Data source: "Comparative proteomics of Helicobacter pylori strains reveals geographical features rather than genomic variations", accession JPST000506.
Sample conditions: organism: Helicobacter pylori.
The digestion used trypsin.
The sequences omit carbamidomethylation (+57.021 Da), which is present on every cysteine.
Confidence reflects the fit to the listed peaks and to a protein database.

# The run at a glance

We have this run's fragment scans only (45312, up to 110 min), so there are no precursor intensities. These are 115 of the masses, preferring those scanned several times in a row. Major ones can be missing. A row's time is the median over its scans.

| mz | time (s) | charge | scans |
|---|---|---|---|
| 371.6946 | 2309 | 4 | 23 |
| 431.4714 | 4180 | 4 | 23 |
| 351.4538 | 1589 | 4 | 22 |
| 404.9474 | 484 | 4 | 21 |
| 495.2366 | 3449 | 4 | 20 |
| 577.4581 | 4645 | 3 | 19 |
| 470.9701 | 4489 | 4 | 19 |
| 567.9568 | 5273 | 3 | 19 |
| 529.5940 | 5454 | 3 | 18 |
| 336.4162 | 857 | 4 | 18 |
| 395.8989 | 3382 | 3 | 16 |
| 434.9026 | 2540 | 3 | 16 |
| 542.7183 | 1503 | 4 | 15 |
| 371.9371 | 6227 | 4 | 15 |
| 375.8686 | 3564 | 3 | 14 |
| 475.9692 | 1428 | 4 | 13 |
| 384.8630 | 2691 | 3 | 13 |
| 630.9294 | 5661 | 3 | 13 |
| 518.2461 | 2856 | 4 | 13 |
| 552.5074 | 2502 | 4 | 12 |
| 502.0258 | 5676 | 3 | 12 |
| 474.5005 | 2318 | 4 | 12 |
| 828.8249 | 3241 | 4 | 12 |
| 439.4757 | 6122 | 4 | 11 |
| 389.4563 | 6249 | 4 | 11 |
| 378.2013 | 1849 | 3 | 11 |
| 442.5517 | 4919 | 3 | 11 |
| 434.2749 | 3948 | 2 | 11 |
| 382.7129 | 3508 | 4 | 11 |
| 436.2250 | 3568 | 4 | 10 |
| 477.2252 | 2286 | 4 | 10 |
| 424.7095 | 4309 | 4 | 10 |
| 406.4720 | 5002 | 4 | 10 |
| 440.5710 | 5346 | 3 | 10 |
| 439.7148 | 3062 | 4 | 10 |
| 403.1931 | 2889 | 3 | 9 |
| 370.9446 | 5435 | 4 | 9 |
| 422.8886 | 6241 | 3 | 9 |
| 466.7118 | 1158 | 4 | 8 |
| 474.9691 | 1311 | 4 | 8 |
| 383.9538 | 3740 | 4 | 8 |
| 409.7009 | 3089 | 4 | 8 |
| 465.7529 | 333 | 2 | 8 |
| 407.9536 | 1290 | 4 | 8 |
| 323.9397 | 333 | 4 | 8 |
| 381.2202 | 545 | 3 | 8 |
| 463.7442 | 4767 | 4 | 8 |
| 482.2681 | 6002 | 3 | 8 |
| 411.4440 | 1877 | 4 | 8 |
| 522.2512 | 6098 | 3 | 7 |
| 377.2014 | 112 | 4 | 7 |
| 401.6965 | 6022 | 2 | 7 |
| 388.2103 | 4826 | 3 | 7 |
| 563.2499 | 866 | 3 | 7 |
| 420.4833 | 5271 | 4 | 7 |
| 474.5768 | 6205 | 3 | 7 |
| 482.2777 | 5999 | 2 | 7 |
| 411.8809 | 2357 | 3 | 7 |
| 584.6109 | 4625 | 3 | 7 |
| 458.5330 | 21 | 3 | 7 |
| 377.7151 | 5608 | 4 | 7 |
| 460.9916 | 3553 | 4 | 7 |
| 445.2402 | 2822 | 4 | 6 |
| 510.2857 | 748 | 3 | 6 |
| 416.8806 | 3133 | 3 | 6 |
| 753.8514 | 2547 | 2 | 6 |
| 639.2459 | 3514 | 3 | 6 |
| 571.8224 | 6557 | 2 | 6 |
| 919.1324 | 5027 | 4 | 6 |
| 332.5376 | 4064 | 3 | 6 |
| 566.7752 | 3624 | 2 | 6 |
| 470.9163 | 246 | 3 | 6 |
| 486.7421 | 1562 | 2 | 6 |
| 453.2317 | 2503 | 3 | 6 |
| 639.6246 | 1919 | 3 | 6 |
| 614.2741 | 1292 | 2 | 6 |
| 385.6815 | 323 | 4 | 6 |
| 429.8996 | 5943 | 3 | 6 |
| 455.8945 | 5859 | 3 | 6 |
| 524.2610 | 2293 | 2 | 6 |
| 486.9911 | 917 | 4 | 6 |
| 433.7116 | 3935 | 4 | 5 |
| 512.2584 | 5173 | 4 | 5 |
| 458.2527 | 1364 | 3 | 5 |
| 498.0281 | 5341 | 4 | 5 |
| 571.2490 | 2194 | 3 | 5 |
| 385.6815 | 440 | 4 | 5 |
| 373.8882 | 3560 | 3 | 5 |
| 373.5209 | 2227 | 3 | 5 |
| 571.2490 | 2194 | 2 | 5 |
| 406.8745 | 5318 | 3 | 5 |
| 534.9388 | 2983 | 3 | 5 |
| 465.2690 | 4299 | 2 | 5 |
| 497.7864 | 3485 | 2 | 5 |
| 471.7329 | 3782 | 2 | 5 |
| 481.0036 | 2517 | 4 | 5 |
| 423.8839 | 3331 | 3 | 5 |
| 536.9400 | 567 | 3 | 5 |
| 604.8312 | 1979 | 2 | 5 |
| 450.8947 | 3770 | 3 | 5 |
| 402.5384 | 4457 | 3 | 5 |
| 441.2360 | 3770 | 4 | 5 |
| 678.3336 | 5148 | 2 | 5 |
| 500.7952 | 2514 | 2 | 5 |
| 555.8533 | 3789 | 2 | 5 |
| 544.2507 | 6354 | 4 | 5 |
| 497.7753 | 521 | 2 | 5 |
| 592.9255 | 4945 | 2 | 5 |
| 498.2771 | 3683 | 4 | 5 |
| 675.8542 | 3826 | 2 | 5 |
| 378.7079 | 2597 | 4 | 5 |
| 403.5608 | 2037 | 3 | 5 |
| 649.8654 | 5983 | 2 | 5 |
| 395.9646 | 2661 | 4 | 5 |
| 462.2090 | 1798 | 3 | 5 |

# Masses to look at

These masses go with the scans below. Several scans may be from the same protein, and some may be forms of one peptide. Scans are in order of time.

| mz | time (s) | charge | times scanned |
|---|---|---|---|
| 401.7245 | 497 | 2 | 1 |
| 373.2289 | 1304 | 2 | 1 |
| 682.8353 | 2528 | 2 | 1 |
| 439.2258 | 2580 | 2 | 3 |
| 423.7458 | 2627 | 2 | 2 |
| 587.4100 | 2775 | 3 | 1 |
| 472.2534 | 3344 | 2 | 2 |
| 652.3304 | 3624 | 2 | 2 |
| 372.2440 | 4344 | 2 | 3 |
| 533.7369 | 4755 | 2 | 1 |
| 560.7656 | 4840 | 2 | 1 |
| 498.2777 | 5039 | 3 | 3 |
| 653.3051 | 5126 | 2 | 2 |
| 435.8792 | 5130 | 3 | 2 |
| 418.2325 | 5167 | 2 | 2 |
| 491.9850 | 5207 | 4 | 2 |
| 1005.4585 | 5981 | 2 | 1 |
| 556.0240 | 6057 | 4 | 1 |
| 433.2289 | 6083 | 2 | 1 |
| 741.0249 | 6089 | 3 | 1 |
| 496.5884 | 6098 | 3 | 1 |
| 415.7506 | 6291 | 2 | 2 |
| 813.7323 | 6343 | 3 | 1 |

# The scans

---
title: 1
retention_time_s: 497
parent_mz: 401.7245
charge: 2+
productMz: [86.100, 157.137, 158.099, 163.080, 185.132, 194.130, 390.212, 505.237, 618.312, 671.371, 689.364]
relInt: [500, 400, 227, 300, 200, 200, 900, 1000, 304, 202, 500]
ID: IAIN(+0.98)GTGR - 0.99
Peak labels: a2 = 157.14, b2 = 185.13, y4 = 390.21, y5 = 505.24, y6 = 618.31, y7 = 689.36

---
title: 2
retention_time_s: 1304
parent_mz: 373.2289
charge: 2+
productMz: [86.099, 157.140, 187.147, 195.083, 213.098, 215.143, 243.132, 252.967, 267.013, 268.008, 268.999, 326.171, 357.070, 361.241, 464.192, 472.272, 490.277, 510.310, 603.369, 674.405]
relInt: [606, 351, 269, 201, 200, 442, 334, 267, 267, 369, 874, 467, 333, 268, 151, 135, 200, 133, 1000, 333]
ID: AALETLK - 0.90
Peak labels: imm L/I = 86.10, y3 = 361.24, y4-H2O = 472.27, y5 = 603.37, y6 = 674.41

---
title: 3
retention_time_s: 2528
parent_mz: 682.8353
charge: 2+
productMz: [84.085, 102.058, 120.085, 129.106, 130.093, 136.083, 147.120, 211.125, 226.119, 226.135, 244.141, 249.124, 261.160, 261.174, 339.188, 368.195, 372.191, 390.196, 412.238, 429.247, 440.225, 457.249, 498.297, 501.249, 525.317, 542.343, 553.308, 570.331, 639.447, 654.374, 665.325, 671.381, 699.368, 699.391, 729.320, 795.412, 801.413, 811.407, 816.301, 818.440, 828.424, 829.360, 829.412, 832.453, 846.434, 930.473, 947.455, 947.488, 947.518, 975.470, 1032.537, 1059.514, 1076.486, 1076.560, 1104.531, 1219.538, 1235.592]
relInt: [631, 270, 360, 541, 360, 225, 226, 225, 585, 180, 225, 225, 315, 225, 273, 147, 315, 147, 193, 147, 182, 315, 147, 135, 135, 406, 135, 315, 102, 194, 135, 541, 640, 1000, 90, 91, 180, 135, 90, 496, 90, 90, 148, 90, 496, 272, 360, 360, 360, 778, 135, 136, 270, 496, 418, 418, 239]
ID: RAQTLEFEENK - 0.99
Peak labels: y2 = 261.16, y3-H2O = 372.19, y3 = 390.20, b4-NH3 = 440.23, b4 = 457.25, b5-NH3 = 553.31, b5 = 570.33, a6 = 671.38, b6 = 699.37, b7-H2O = 828.42, b7-NH3 = 829.41, b7 = 846.43, a8 = 947.49, b8 = 975.47, b9 = 1104.53

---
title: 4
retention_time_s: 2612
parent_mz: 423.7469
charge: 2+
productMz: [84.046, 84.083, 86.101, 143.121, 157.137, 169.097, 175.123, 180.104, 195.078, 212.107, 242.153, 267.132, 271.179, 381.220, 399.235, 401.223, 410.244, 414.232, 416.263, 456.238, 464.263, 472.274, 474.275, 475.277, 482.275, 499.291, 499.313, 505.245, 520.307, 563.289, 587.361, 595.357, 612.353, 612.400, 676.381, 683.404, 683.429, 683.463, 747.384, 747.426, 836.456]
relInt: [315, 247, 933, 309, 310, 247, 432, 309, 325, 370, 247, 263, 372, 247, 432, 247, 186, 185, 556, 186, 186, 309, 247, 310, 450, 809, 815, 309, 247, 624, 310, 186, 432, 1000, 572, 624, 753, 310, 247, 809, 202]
ID: VAIM(+15.99)QLR - 0.99
Peak labels: y2-NH3 = 271.18, y3-NH3 = 399.24, y3 = 416.26, y4 = 563.29, y5 = 676.38, y6 = 747.43

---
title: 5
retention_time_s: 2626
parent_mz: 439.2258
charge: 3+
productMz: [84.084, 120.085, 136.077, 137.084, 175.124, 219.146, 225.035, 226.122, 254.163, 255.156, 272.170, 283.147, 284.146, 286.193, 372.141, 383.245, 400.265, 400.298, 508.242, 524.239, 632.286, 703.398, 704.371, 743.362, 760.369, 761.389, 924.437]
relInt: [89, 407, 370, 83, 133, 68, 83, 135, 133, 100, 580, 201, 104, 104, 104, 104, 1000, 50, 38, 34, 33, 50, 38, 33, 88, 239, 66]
ID: unidentified

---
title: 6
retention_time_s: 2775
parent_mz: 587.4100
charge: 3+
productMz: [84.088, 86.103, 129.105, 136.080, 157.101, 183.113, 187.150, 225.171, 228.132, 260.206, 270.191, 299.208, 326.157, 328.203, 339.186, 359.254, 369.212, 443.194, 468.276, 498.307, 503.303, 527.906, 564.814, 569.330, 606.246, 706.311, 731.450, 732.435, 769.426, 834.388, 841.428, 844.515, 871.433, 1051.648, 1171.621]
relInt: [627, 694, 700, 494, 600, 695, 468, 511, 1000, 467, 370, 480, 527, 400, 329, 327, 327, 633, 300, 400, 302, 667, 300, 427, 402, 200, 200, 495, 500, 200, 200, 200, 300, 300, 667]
ID: unknown

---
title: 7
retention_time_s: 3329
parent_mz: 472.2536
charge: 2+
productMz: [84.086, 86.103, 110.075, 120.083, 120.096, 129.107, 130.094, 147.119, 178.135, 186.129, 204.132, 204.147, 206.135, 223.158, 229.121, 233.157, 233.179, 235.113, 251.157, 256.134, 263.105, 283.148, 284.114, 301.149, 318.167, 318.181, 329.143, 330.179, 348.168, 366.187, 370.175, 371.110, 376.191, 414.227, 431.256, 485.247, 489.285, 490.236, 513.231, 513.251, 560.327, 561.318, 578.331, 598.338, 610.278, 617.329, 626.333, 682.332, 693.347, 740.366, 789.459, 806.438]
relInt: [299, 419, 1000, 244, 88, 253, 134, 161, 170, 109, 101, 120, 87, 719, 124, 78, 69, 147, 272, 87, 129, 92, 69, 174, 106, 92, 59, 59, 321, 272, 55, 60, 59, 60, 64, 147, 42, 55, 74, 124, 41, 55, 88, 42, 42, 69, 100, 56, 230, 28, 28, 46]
ID: HIDFINGK - 0.99
Peak labels: imm F = 120.08, y2 = 204.13, a2 = 223.16, y3-NH3 = 301.15, y3 = 318.18, b3-H2O = 348.17, y4-NH3 = 414.23, y4 = 431.26, a4 = 485.25, b4 = 513.25, y5 = 578.33, b5 = 626.33, y6 = 693.35, b6 = 740.37, y7 = 806.44

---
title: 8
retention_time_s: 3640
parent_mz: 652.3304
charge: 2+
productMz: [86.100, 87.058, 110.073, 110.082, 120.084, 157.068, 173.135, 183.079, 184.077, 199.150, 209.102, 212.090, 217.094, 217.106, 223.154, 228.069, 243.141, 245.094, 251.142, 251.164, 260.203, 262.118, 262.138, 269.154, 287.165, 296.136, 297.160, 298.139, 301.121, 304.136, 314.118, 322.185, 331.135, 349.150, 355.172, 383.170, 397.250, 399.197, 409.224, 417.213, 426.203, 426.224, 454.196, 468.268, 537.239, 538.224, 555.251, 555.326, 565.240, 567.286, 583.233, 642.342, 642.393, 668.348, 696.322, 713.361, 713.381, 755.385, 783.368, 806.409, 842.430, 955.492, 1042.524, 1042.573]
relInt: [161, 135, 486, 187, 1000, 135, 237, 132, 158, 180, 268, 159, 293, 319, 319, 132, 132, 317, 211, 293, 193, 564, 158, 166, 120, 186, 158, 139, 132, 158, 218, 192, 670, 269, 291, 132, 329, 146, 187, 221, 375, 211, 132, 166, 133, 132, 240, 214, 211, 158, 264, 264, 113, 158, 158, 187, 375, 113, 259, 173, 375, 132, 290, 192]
ID: FNSLEASSAHLK - 0.99
Peak labels: imm H = 110.07, imm F = 120.08, b2-NH3 = 245.09, b2 = 262.12, internal SAH = 296.14, internal AHL = 322.19, b3-H2O = 331.14, b3 = 349.15, internal SSAH = 383.17, y3 = 397.25, y5 = 555.33, y7 = 713.38, y8 = 842.43, y10 = 1042.57

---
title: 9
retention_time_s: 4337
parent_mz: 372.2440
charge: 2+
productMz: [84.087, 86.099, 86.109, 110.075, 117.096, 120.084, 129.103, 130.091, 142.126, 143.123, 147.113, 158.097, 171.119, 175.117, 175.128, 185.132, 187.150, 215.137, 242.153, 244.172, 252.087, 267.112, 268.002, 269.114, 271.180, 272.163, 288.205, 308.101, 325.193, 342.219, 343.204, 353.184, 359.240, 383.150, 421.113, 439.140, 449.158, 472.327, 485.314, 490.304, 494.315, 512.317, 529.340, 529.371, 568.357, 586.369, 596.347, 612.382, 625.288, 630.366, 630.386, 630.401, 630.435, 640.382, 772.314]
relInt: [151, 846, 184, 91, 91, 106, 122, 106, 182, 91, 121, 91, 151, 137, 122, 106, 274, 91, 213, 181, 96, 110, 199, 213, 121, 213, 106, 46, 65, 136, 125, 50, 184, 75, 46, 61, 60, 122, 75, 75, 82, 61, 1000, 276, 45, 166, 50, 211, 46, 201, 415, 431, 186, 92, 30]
ID: ITGLAIR - 0.99
Peak labels: imm L/I = 86.10, y1 = 175.12, b2 = 215.14, y2-NH3 = 271.18, b3 = 272.16, y2 = 288.21, y3-NH3 = 342.22, y3 = 359.24, y4 = 472.33, y5-NH3 = 512.32, y5 = 529.34, y6-H2O = 612.38, y6 = 630.39

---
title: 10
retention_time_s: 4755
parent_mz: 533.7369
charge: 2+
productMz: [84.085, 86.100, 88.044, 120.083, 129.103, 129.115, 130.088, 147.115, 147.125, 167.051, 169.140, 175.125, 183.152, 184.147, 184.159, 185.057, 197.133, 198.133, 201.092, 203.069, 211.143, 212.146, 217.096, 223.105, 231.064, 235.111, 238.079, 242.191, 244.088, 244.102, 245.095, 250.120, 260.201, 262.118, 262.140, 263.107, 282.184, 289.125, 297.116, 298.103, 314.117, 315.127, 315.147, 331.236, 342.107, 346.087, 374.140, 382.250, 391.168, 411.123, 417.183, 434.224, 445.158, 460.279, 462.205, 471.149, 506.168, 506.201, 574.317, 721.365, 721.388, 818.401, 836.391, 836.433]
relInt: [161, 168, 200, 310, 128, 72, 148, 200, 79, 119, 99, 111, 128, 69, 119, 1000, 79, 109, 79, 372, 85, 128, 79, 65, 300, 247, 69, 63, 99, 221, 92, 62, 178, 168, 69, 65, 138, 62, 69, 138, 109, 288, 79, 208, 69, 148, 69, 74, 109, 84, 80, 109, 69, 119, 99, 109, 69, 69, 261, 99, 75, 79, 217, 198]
ID: DDDFNEALK - 0.99
Peak labels: imm F = 120.08, y1-H2O = 129.10, y1-NH3 = 130.09, y1 = 147.12, a2 = 203.07, b2 = 231.06, y2 = 260.20, y3 = 331.24, b3 = 346.09, y4 = 460.28, y5 = 574.32, y6 = 721.39, y7-H2O = 818.40

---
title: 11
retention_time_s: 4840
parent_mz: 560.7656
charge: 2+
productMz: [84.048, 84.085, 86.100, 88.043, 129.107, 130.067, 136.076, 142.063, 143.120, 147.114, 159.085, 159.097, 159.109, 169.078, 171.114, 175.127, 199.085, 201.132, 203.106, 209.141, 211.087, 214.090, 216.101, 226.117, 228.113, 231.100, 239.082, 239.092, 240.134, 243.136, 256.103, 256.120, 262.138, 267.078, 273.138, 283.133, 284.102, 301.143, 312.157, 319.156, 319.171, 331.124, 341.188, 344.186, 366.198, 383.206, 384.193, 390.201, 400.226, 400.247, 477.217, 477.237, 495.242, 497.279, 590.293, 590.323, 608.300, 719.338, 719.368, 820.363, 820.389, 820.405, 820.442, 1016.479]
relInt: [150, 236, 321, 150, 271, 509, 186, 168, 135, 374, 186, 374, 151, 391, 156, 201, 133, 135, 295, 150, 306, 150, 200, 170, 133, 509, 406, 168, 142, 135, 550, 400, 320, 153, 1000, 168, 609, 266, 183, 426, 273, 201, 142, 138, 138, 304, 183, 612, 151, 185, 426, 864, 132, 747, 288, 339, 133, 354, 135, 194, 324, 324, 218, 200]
ID: NWTEISAGDK - 0.99
Peak labels: y1 = 147.11, internal SAG = 216.10, y2 = 262.14, a2 = 273.14, b2-NH3 = 284.10, y3 = 319.16, internal TEI = 344.19, y4 = 390.20, y5 = 477.24, y9-NH3^2 = 495.24, y6 = 590.32, y7 = 719.37, y8 = 820.41

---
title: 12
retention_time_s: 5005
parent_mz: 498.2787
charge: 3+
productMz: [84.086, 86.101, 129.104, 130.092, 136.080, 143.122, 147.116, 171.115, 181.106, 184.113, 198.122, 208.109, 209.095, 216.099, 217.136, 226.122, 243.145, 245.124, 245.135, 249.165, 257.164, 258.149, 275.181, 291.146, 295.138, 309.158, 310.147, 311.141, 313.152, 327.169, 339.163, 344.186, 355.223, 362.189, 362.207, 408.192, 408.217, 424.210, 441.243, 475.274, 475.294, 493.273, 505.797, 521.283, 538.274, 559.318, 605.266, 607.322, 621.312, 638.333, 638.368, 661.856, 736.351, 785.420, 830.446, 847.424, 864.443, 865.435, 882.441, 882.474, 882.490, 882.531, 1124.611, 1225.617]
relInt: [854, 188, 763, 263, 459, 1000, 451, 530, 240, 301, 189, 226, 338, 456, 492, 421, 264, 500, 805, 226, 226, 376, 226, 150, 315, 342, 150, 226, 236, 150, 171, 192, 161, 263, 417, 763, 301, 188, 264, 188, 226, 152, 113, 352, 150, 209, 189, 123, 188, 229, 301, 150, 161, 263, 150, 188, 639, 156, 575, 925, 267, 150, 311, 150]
ID: AVPTNKPFYLSQK - 0.99
Peak labels: y1-H2O = 129.10, y1 = 147.12, b2 = 171.12, y2-H2O = 257.16, y2-NH3 = 258.15, y3-H2O = 344.19, y3 = 362.21, y4 = 475.29, y8^2 = 505.80, y5-NH3 = 621.31, y11^2 = 661.86, y6 = 785.42, y7-NH3 = 865.44, y7 = 882.47, y9 = 1124.61

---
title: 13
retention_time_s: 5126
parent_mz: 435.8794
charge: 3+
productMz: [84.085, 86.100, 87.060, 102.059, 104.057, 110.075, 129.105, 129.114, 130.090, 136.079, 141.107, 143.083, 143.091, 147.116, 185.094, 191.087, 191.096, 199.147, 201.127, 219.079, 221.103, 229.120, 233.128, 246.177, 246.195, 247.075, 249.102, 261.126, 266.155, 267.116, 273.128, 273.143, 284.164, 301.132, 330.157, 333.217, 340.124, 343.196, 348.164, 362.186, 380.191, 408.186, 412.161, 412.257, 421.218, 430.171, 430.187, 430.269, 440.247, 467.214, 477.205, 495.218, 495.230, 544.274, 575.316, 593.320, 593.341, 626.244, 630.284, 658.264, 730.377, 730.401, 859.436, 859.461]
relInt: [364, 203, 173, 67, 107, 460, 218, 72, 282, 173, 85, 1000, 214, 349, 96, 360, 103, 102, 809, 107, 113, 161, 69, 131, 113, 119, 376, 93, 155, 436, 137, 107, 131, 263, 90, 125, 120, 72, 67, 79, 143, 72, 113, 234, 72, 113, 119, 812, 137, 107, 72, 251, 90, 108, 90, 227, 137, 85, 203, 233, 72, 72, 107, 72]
ID: SMDIEHYPSVK - 0.99
Peak labels: y1 = 147.12, a2 = 191.09, b2 = 219.08, y2 = 246.18, y3 = 333.22, internal IEH = 380.19, internal EHY-H2O = 412.16, y4-H2O = 412.26, y7-H2O^2 = 421.22, internal EHY = 430.17, y4 = 430.27, internal DIEH = 495.22, y9^2 = 544.27, y5-H2O = 575.32, y5 = 593.32, y6 = 730.38, y7 = 859.44

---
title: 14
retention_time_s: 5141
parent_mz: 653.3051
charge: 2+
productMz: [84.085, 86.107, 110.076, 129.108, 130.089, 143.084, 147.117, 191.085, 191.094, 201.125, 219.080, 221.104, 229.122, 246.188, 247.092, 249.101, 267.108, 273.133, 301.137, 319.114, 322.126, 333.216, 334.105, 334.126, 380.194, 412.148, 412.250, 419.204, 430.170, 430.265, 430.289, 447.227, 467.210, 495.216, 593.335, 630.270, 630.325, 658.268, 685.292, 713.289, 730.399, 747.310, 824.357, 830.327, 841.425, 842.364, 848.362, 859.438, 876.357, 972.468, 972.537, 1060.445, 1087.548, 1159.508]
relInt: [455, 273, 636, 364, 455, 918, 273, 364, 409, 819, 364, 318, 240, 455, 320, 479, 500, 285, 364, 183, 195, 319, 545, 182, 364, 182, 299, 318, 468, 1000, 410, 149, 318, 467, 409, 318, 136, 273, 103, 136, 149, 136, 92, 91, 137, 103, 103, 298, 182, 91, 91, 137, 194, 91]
The same neutral mass as scan 13, in a different charge state and at about the same time. Shared peaks include that scan's b2, y3, y4 and y7.
ID: SMDIEHYPSVK - 0.99
Peak labels: y1-NH3 = 130.09, a2 = 191.09, b2 = 219.08, y3 = 333.22, b3 = 334.11, internal IEH = 380.19, y4-H2O = 412.25, internal EHY = 430.17, y4 = 430.27, internal YPSV = 447.23, y5 = 593.34, b6 = 713.29, y6 = 730.40, y7-H2O = 841.43, a7 = 848.36, y7 = 859.44, b7 = 876.36, b9 = 1060.45, y9 = 1087.55, b10 = 1159.51

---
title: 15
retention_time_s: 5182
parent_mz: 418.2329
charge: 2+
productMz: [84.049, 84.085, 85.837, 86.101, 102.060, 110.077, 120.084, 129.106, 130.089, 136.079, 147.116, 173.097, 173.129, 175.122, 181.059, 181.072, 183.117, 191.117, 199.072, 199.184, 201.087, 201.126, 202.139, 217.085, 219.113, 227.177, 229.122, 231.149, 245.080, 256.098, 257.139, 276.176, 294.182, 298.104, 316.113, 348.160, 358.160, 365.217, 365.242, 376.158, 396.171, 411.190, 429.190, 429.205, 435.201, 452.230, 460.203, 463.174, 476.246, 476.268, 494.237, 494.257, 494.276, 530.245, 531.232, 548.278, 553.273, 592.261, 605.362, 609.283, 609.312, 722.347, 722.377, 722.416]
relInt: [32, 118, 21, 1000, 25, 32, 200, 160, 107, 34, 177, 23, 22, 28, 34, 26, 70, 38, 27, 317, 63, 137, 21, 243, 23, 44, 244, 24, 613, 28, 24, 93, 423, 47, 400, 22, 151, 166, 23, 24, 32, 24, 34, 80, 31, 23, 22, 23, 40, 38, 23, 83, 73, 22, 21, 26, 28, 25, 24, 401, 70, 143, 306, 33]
ID: ILDEAFK - 0.99
Peak labels: y1-NH3 = 130.09, y1 = 147.12, a2 = 199.18, b2 = 227.18, y2 = 294.18, internal DEA-H2O = 298.10, internal DEA = 316.11, internal LDE = 358.16, y3 = 365.22, y4-H2O = 476.25, y4 = 494.26, y5-NH3 = 592.26, y5 = 609.28, y6 = 722.38

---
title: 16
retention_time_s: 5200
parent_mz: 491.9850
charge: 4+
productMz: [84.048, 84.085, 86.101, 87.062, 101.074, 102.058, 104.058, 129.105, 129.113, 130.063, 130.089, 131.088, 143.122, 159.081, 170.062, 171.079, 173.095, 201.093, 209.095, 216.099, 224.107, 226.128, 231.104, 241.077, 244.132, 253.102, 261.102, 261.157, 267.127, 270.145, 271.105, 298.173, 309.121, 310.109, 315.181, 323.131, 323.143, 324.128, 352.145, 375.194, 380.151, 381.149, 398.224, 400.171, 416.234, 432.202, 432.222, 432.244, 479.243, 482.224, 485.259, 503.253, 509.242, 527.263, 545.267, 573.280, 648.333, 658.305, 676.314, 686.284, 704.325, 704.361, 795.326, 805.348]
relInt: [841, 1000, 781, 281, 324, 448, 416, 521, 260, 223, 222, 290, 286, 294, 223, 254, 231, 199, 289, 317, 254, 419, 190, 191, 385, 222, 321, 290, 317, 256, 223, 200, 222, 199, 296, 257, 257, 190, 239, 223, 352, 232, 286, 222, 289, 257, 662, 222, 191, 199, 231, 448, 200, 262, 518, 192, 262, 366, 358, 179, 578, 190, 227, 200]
ID: KWTEMEQSAGLGGSAGNNK - 0.99
Peak labels: internal SAG = 216.10, y2-NH3 = 244.13, y2 = 261.16, b2 = 315.18, y3 = 375.19, b3-H2O = 398.22, b3 = 416.23, y4 = 432.22, y5 = 503.25, b4-H2O = 527.26, b4 = 545.27, b5-H2O = 658.31, b5 = 676.31, y8 = 704.33, b6 = 805.35

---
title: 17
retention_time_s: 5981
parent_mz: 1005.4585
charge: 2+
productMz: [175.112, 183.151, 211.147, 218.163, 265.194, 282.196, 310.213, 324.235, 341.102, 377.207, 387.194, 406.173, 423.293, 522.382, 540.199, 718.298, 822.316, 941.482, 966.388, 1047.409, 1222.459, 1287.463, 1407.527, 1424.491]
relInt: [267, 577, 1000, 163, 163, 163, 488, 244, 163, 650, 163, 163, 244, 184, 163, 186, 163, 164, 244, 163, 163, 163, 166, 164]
ID: IPIVVNSSM(+15.99)SGSSNEDMAR - 0.55
Peak labels: a2 = 183.15, b2 = 211.15, internal PIV = 310.21, b4 = 423.29, y9 = 966.39

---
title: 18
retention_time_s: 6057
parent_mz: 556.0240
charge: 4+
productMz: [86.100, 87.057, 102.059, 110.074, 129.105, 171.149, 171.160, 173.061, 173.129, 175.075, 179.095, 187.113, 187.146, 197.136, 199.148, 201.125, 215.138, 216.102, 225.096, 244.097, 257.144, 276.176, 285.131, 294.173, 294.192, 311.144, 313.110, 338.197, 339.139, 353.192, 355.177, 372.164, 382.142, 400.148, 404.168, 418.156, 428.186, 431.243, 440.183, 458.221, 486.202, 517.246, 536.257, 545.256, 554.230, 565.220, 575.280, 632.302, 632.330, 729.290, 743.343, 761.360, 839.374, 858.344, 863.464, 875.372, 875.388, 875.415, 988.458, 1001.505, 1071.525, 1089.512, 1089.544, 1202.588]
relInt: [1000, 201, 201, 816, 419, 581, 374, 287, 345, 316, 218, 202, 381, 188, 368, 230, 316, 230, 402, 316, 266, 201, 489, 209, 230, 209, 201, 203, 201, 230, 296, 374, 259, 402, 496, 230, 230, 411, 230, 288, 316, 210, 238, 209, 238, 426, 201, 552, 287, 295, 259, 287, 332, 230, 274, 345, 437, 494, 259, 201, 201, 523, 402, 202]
ID: VVSSDGATTNSITLNEGGSHFK - 0.60
Peak labels: imm N = 87.06, imm H = 110.07, a2 = 171.15, y3 = 431.24, y10-H2O^2 = 536.26, b6 = 545.26, y7-H2O = 743.34, y7 = 761.36, y8 = 875.39, y10-H2O = 1071.53, y10 = 1089.54

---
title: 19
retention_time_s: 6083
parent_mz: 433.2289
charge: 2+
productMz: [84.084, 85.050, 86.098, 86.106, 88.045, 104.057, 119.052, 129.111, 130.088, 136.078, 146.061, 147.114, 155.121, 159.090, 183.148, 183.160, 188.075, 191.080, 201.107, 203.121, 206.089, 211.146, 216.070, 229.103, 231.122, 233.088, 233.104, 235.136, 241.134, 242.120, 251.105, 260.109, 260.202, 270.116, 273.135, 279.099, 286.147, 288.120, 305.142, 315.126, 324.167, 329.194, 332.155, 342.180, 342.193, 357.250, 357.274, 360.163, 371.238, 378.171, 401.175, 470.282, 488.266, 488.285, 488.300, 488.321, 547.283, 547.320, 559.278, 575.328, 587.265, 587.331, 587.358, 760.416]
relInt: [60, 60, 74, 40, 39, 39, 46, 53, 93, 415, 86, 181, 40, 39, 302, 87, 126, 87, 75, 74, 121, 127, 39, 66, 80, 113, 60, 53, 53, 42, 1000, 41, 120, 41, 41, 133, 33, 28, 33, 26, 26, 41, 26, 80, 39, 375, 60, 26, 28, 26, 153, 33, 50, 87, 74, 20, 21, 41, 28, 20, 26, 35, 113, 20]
ID: DYVMPIK - 0.98
Peak labels: imm L/I = 86.10, y1-NH3 = 130.09, imm Y = 136.08, y1 = 147.11, internal PI-CO = 183.15, internal MP-CO = 201.11, internal PI = 211.15, internal MP = 229.10, a2 = 251.11, y2 = 260.20, b2 = 279.10, y3 = 357.25, b3-H2O = 360.16, b3 = 378.17, y4-H2O = 470.28, y4 = 488.29, y5 = 587.36

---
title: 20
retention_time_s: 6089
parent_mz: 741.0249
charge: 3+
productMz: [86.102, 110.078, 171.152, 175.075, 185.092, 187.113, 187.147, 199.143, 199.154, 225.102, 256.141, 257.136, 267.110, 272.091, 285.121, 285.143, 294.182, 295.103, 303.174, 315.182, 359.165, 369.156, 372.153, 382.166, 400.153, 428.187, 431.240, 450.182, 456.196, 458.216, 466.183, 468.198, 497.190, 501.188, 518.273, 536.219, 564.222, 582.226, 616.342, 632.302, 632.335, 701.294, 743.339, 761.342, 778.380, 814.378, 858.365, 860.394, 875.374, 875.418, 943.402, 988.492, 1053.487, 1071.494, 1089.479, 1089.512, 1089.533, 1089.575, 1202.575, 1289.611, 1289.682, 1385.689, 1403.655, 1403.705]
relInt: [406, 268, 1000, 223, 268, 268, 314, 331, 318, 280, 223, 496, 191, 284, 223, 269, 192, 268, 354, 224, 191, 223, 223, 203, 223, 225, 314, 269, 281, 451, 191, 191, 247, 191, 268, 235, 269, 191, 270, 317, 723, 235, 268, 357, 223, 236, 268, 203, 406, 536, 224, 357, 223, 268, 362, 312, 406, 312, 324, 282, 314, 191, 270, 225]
ID: VVSSDGATTNSITLNEGGSHFK - 0.90
Peak labels: a2 = 171.15, b2 = 199.14, y2 = 294.18, y3 = 431.24, y4 = 518.27, y6 = 632.30, y7-H2O = 743.34, y8-NH3 = 858.37, y9 = 988.49, y10 = 1089.53, y13-H2O = 1385.69, y13 = 1403.71

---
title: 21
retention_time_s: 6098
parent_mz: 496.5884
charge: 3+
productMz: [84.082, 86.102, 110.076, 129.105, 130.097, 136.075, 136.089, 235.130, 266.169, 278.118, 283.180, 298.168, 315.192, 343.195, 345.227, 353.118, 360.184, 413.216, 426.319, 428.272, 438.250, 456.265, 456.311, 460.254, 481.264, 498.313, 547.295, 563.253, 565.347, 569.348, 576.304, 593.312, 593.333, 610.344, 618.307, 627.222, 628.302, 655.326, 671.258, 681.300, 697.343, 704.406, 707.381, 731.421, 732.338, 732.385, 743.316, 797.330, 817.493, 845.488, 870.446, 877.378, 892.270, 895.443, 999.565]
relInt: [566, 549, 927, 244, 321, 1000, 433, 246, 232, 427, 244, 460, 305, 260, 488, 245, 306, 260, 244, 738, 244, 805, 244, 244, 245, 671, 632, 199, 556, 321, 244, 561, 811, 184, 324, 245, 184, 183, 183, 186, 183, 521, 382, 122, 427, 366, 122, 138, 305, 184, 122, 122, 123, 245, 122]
ID: RWLHYNASDLGR - 0.90
Peak labels: imm Y = 136.08, a2 = 315.19, b2 = 343.20, y3 = 345.23, a3 = 428.27, b3 = 456.27, y4 = 460.25, y5 = 547.30, b4-NH3 = 576.30, b4 = 593.33, b6 = 870.45, y8 = 895.44

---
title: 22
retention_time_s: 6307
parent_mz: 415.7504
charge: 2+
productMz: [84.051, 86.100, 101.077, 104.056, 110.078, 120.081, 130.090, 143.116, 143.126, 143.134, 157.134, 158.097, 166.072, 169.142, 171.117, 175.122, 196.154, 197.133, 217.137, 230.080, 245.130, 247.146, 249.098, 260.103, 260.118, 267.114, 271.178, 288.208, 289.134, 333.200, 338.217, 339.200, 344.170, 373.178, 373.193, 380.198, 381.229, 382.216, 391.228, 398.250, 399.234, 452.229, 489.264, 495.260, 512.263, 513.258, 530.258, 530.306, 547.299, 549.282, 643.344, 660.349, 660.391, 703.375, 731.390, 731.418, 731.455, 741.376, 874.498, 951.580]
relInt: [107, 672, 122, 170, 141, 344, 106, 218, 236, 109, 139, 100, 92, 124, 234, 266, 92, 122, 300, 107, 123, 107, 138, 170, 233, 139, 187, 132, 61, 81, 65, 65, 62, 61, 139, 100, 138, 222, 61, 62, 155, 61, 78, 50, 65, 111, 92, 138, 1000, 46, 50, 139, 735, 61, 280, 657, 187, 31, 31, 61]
Compared with scan 4, this peptide measures about 15.99 Da lighter. Shifted by that mass: scan 4's y4 to 547.30, y5 to 660.39, y6 to 731.42.
ID: VAIMQLR - 0.99
Peak labels: imm M = 104.06, a2 = 143.12, b2 = 171.12, y1 = 175.12, y2-NH3 = 271.18, y2 = 288.21, internal IMQ = 373.19, y3-NH3 = 399.23, y4 = 547.30, y5 = 660.39, y6 = 731.42

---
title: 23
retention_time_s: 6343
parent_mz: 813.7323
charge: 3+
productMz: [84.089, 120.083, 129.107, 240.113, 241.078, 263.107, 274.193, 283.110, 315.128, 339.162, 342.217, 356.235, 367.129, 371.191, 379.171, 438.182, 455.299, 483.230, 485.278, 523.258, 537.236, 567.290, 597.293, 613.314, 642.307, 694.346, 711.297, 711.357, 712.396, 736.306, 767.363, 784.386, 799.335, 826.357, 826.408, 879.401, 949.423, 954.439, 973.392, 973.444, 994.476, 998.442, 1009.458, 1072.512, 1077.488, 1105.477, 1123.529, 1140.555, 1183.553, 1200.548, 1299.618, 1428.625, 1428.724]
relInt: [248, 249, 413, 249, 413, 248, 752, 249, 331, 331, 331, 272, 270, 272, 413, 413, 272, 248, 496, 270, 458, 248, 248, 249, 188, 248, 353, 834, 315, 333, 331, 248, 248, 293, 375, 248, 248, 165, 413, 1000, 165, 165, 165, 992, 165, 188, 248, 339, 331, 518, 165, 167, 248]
ID: GGKIEQVNGQEVQVFDNGHEVR - 0.90
Peak labels: imm F = 120.08, y2 = 274.19, internal GQE = 315.13, b4 = 356.24, internal IEQ = 371.19, b5 = 485.28, y4-NH3 = 523.26, y6 = 711.36, b7 = 712.40, y8 = 973.44, b10-NH3 = 994.48, y9 = 1072.51, b11-NH3 = 1123.53, b11 = 1140.56, y10-NH3 = 1183.55

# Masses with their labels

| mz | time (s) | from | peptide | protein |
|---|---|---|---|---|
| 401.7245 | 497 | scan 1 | IAIN(+0.98)GTGR | Type I glyceraldehyde-3-phosphate dehydrogenase (A0A1Q9J984) |
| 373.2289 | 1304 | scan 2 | AALETLK | thrC |
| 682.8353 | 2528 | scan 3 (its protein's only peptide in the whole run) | RAQTLEFEENK | Membrane protein (A0A1A9H839) (rests on one peptide) |
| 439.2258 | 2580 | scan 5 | no label | - |
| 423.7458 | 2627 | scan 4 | VAIM(+15.99)QLR | Outer membrane beta-barrel protein (A0A438ZHX6) |
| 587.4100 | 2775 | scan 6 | no label | - |
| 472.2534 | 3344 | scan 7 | HIDFINGK | cheV1 |
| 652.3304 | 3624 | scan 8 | FNSLEASSAHLK | Type I glyceraldehyde-3-phosphate dehydrogenase (A0A1Q9J984) |
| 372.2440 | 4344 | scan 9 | ITGLAIR | a variant or close relative of Type I glyceraldehyde-3-phosphate dehydrogenase (A0A1Q9J984) |
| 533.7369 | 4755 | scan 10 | DDDFNEALK | thrC |
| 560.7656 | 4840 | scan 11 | NWTEISAGDK | Chemotaxis protein CheV (A0A3S9KDF8) |
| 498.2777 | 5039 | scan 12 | AVPTNKPFYLSQK | Lipoprotein (A0ABD7CBN2) |
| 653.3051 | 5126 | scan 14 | SMDIEHYPSVK | Lipoprotein (A0ABD7CBN2) |
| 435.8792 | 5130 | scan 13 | SMDIEHYPSVK | Lipoprotein (A0ABD7CBN2) |
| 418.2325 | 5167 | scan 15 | ILDEAFK | Type I glyceraldehyde-3-phosphate dehydrogenase (A0A1Q9J984) |
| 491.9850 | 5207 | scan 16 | KWTEMEQSAGLGGSAGNNK | cheV1 |
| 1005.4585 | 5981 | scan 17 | IPIVVNSSM(+15.99)SGSSNEDMAR (uncertain) | cheV1, if the peptide is right |
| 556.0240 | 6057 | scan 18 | VVSSDGATTNSITLNEGGSHFK (uncertain) | Outer membrane beta-barrel protein (A0A438ZHX6), if the peptide is right |
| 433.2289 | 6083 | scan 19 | DYVMPIK | Lipoprotein (A0ABD7CBN2) |
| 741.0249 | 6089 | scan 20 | VVSSDGATTNSITLNEGGSHFK | Outer membrane beta-barrel protein (A0A438ZHX6) |
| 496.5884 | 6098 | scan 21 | RWLHYNASDLGR | Chemotaxis protein CheV (A0A3S9KDF8) |
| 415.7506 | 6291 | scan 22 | VAIMQLR | Outer membrane beta-barrel protein (A0A438ZHX6) |
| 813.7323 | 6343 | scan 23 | GGKIEQVNGQEVQVFDNGHEVR | Outer membrane beta-barrel protein (A0A438ZHX6) |

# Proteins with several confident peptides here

- Scans 1, 8, 9 and 15: 4 peptides of Type I glyceraldehyde-3-phosphate dehydrogenase (BIZ48_04405, A0A1Q9J984) or of its close relatives.
- Scans 2 and 10: 2 peptides of Threonine synthase (thrC, O24924). These scans cover residues 204-212 and 438-444 of its 486 residues.
- Scans 4, 20, 22 and 23: 3 peptides of Outer membrane beta-barrel protein (EC574_04965, A0A438ZHX6). These scans cover residues 408-414, 452-473 and 718-739 of its 748 residues. Scan 18 may belong here too.
- Scans 7 and 16: 2 peptides of Chemotaxis protein CheV1 (cheV1, O24864). These scans cover residues 132-150 and 223-230 of its 321 residues. Scan 17 may belong here too.
- Scans 11 and 21: 2 peptides of Chemotaxis protein CheV (F7218_05650, A0A3S9KDF8). These scans cover residues 79-90 and 128-137 of its 313 residues.
- Scans 12, 13, 14 and 19: 3 peptides of Lipoprotein (HGK51_00405, A0ABD7CBN2). These scans cover residues 112-122, 135-147 and 209-215 of its 457 residues.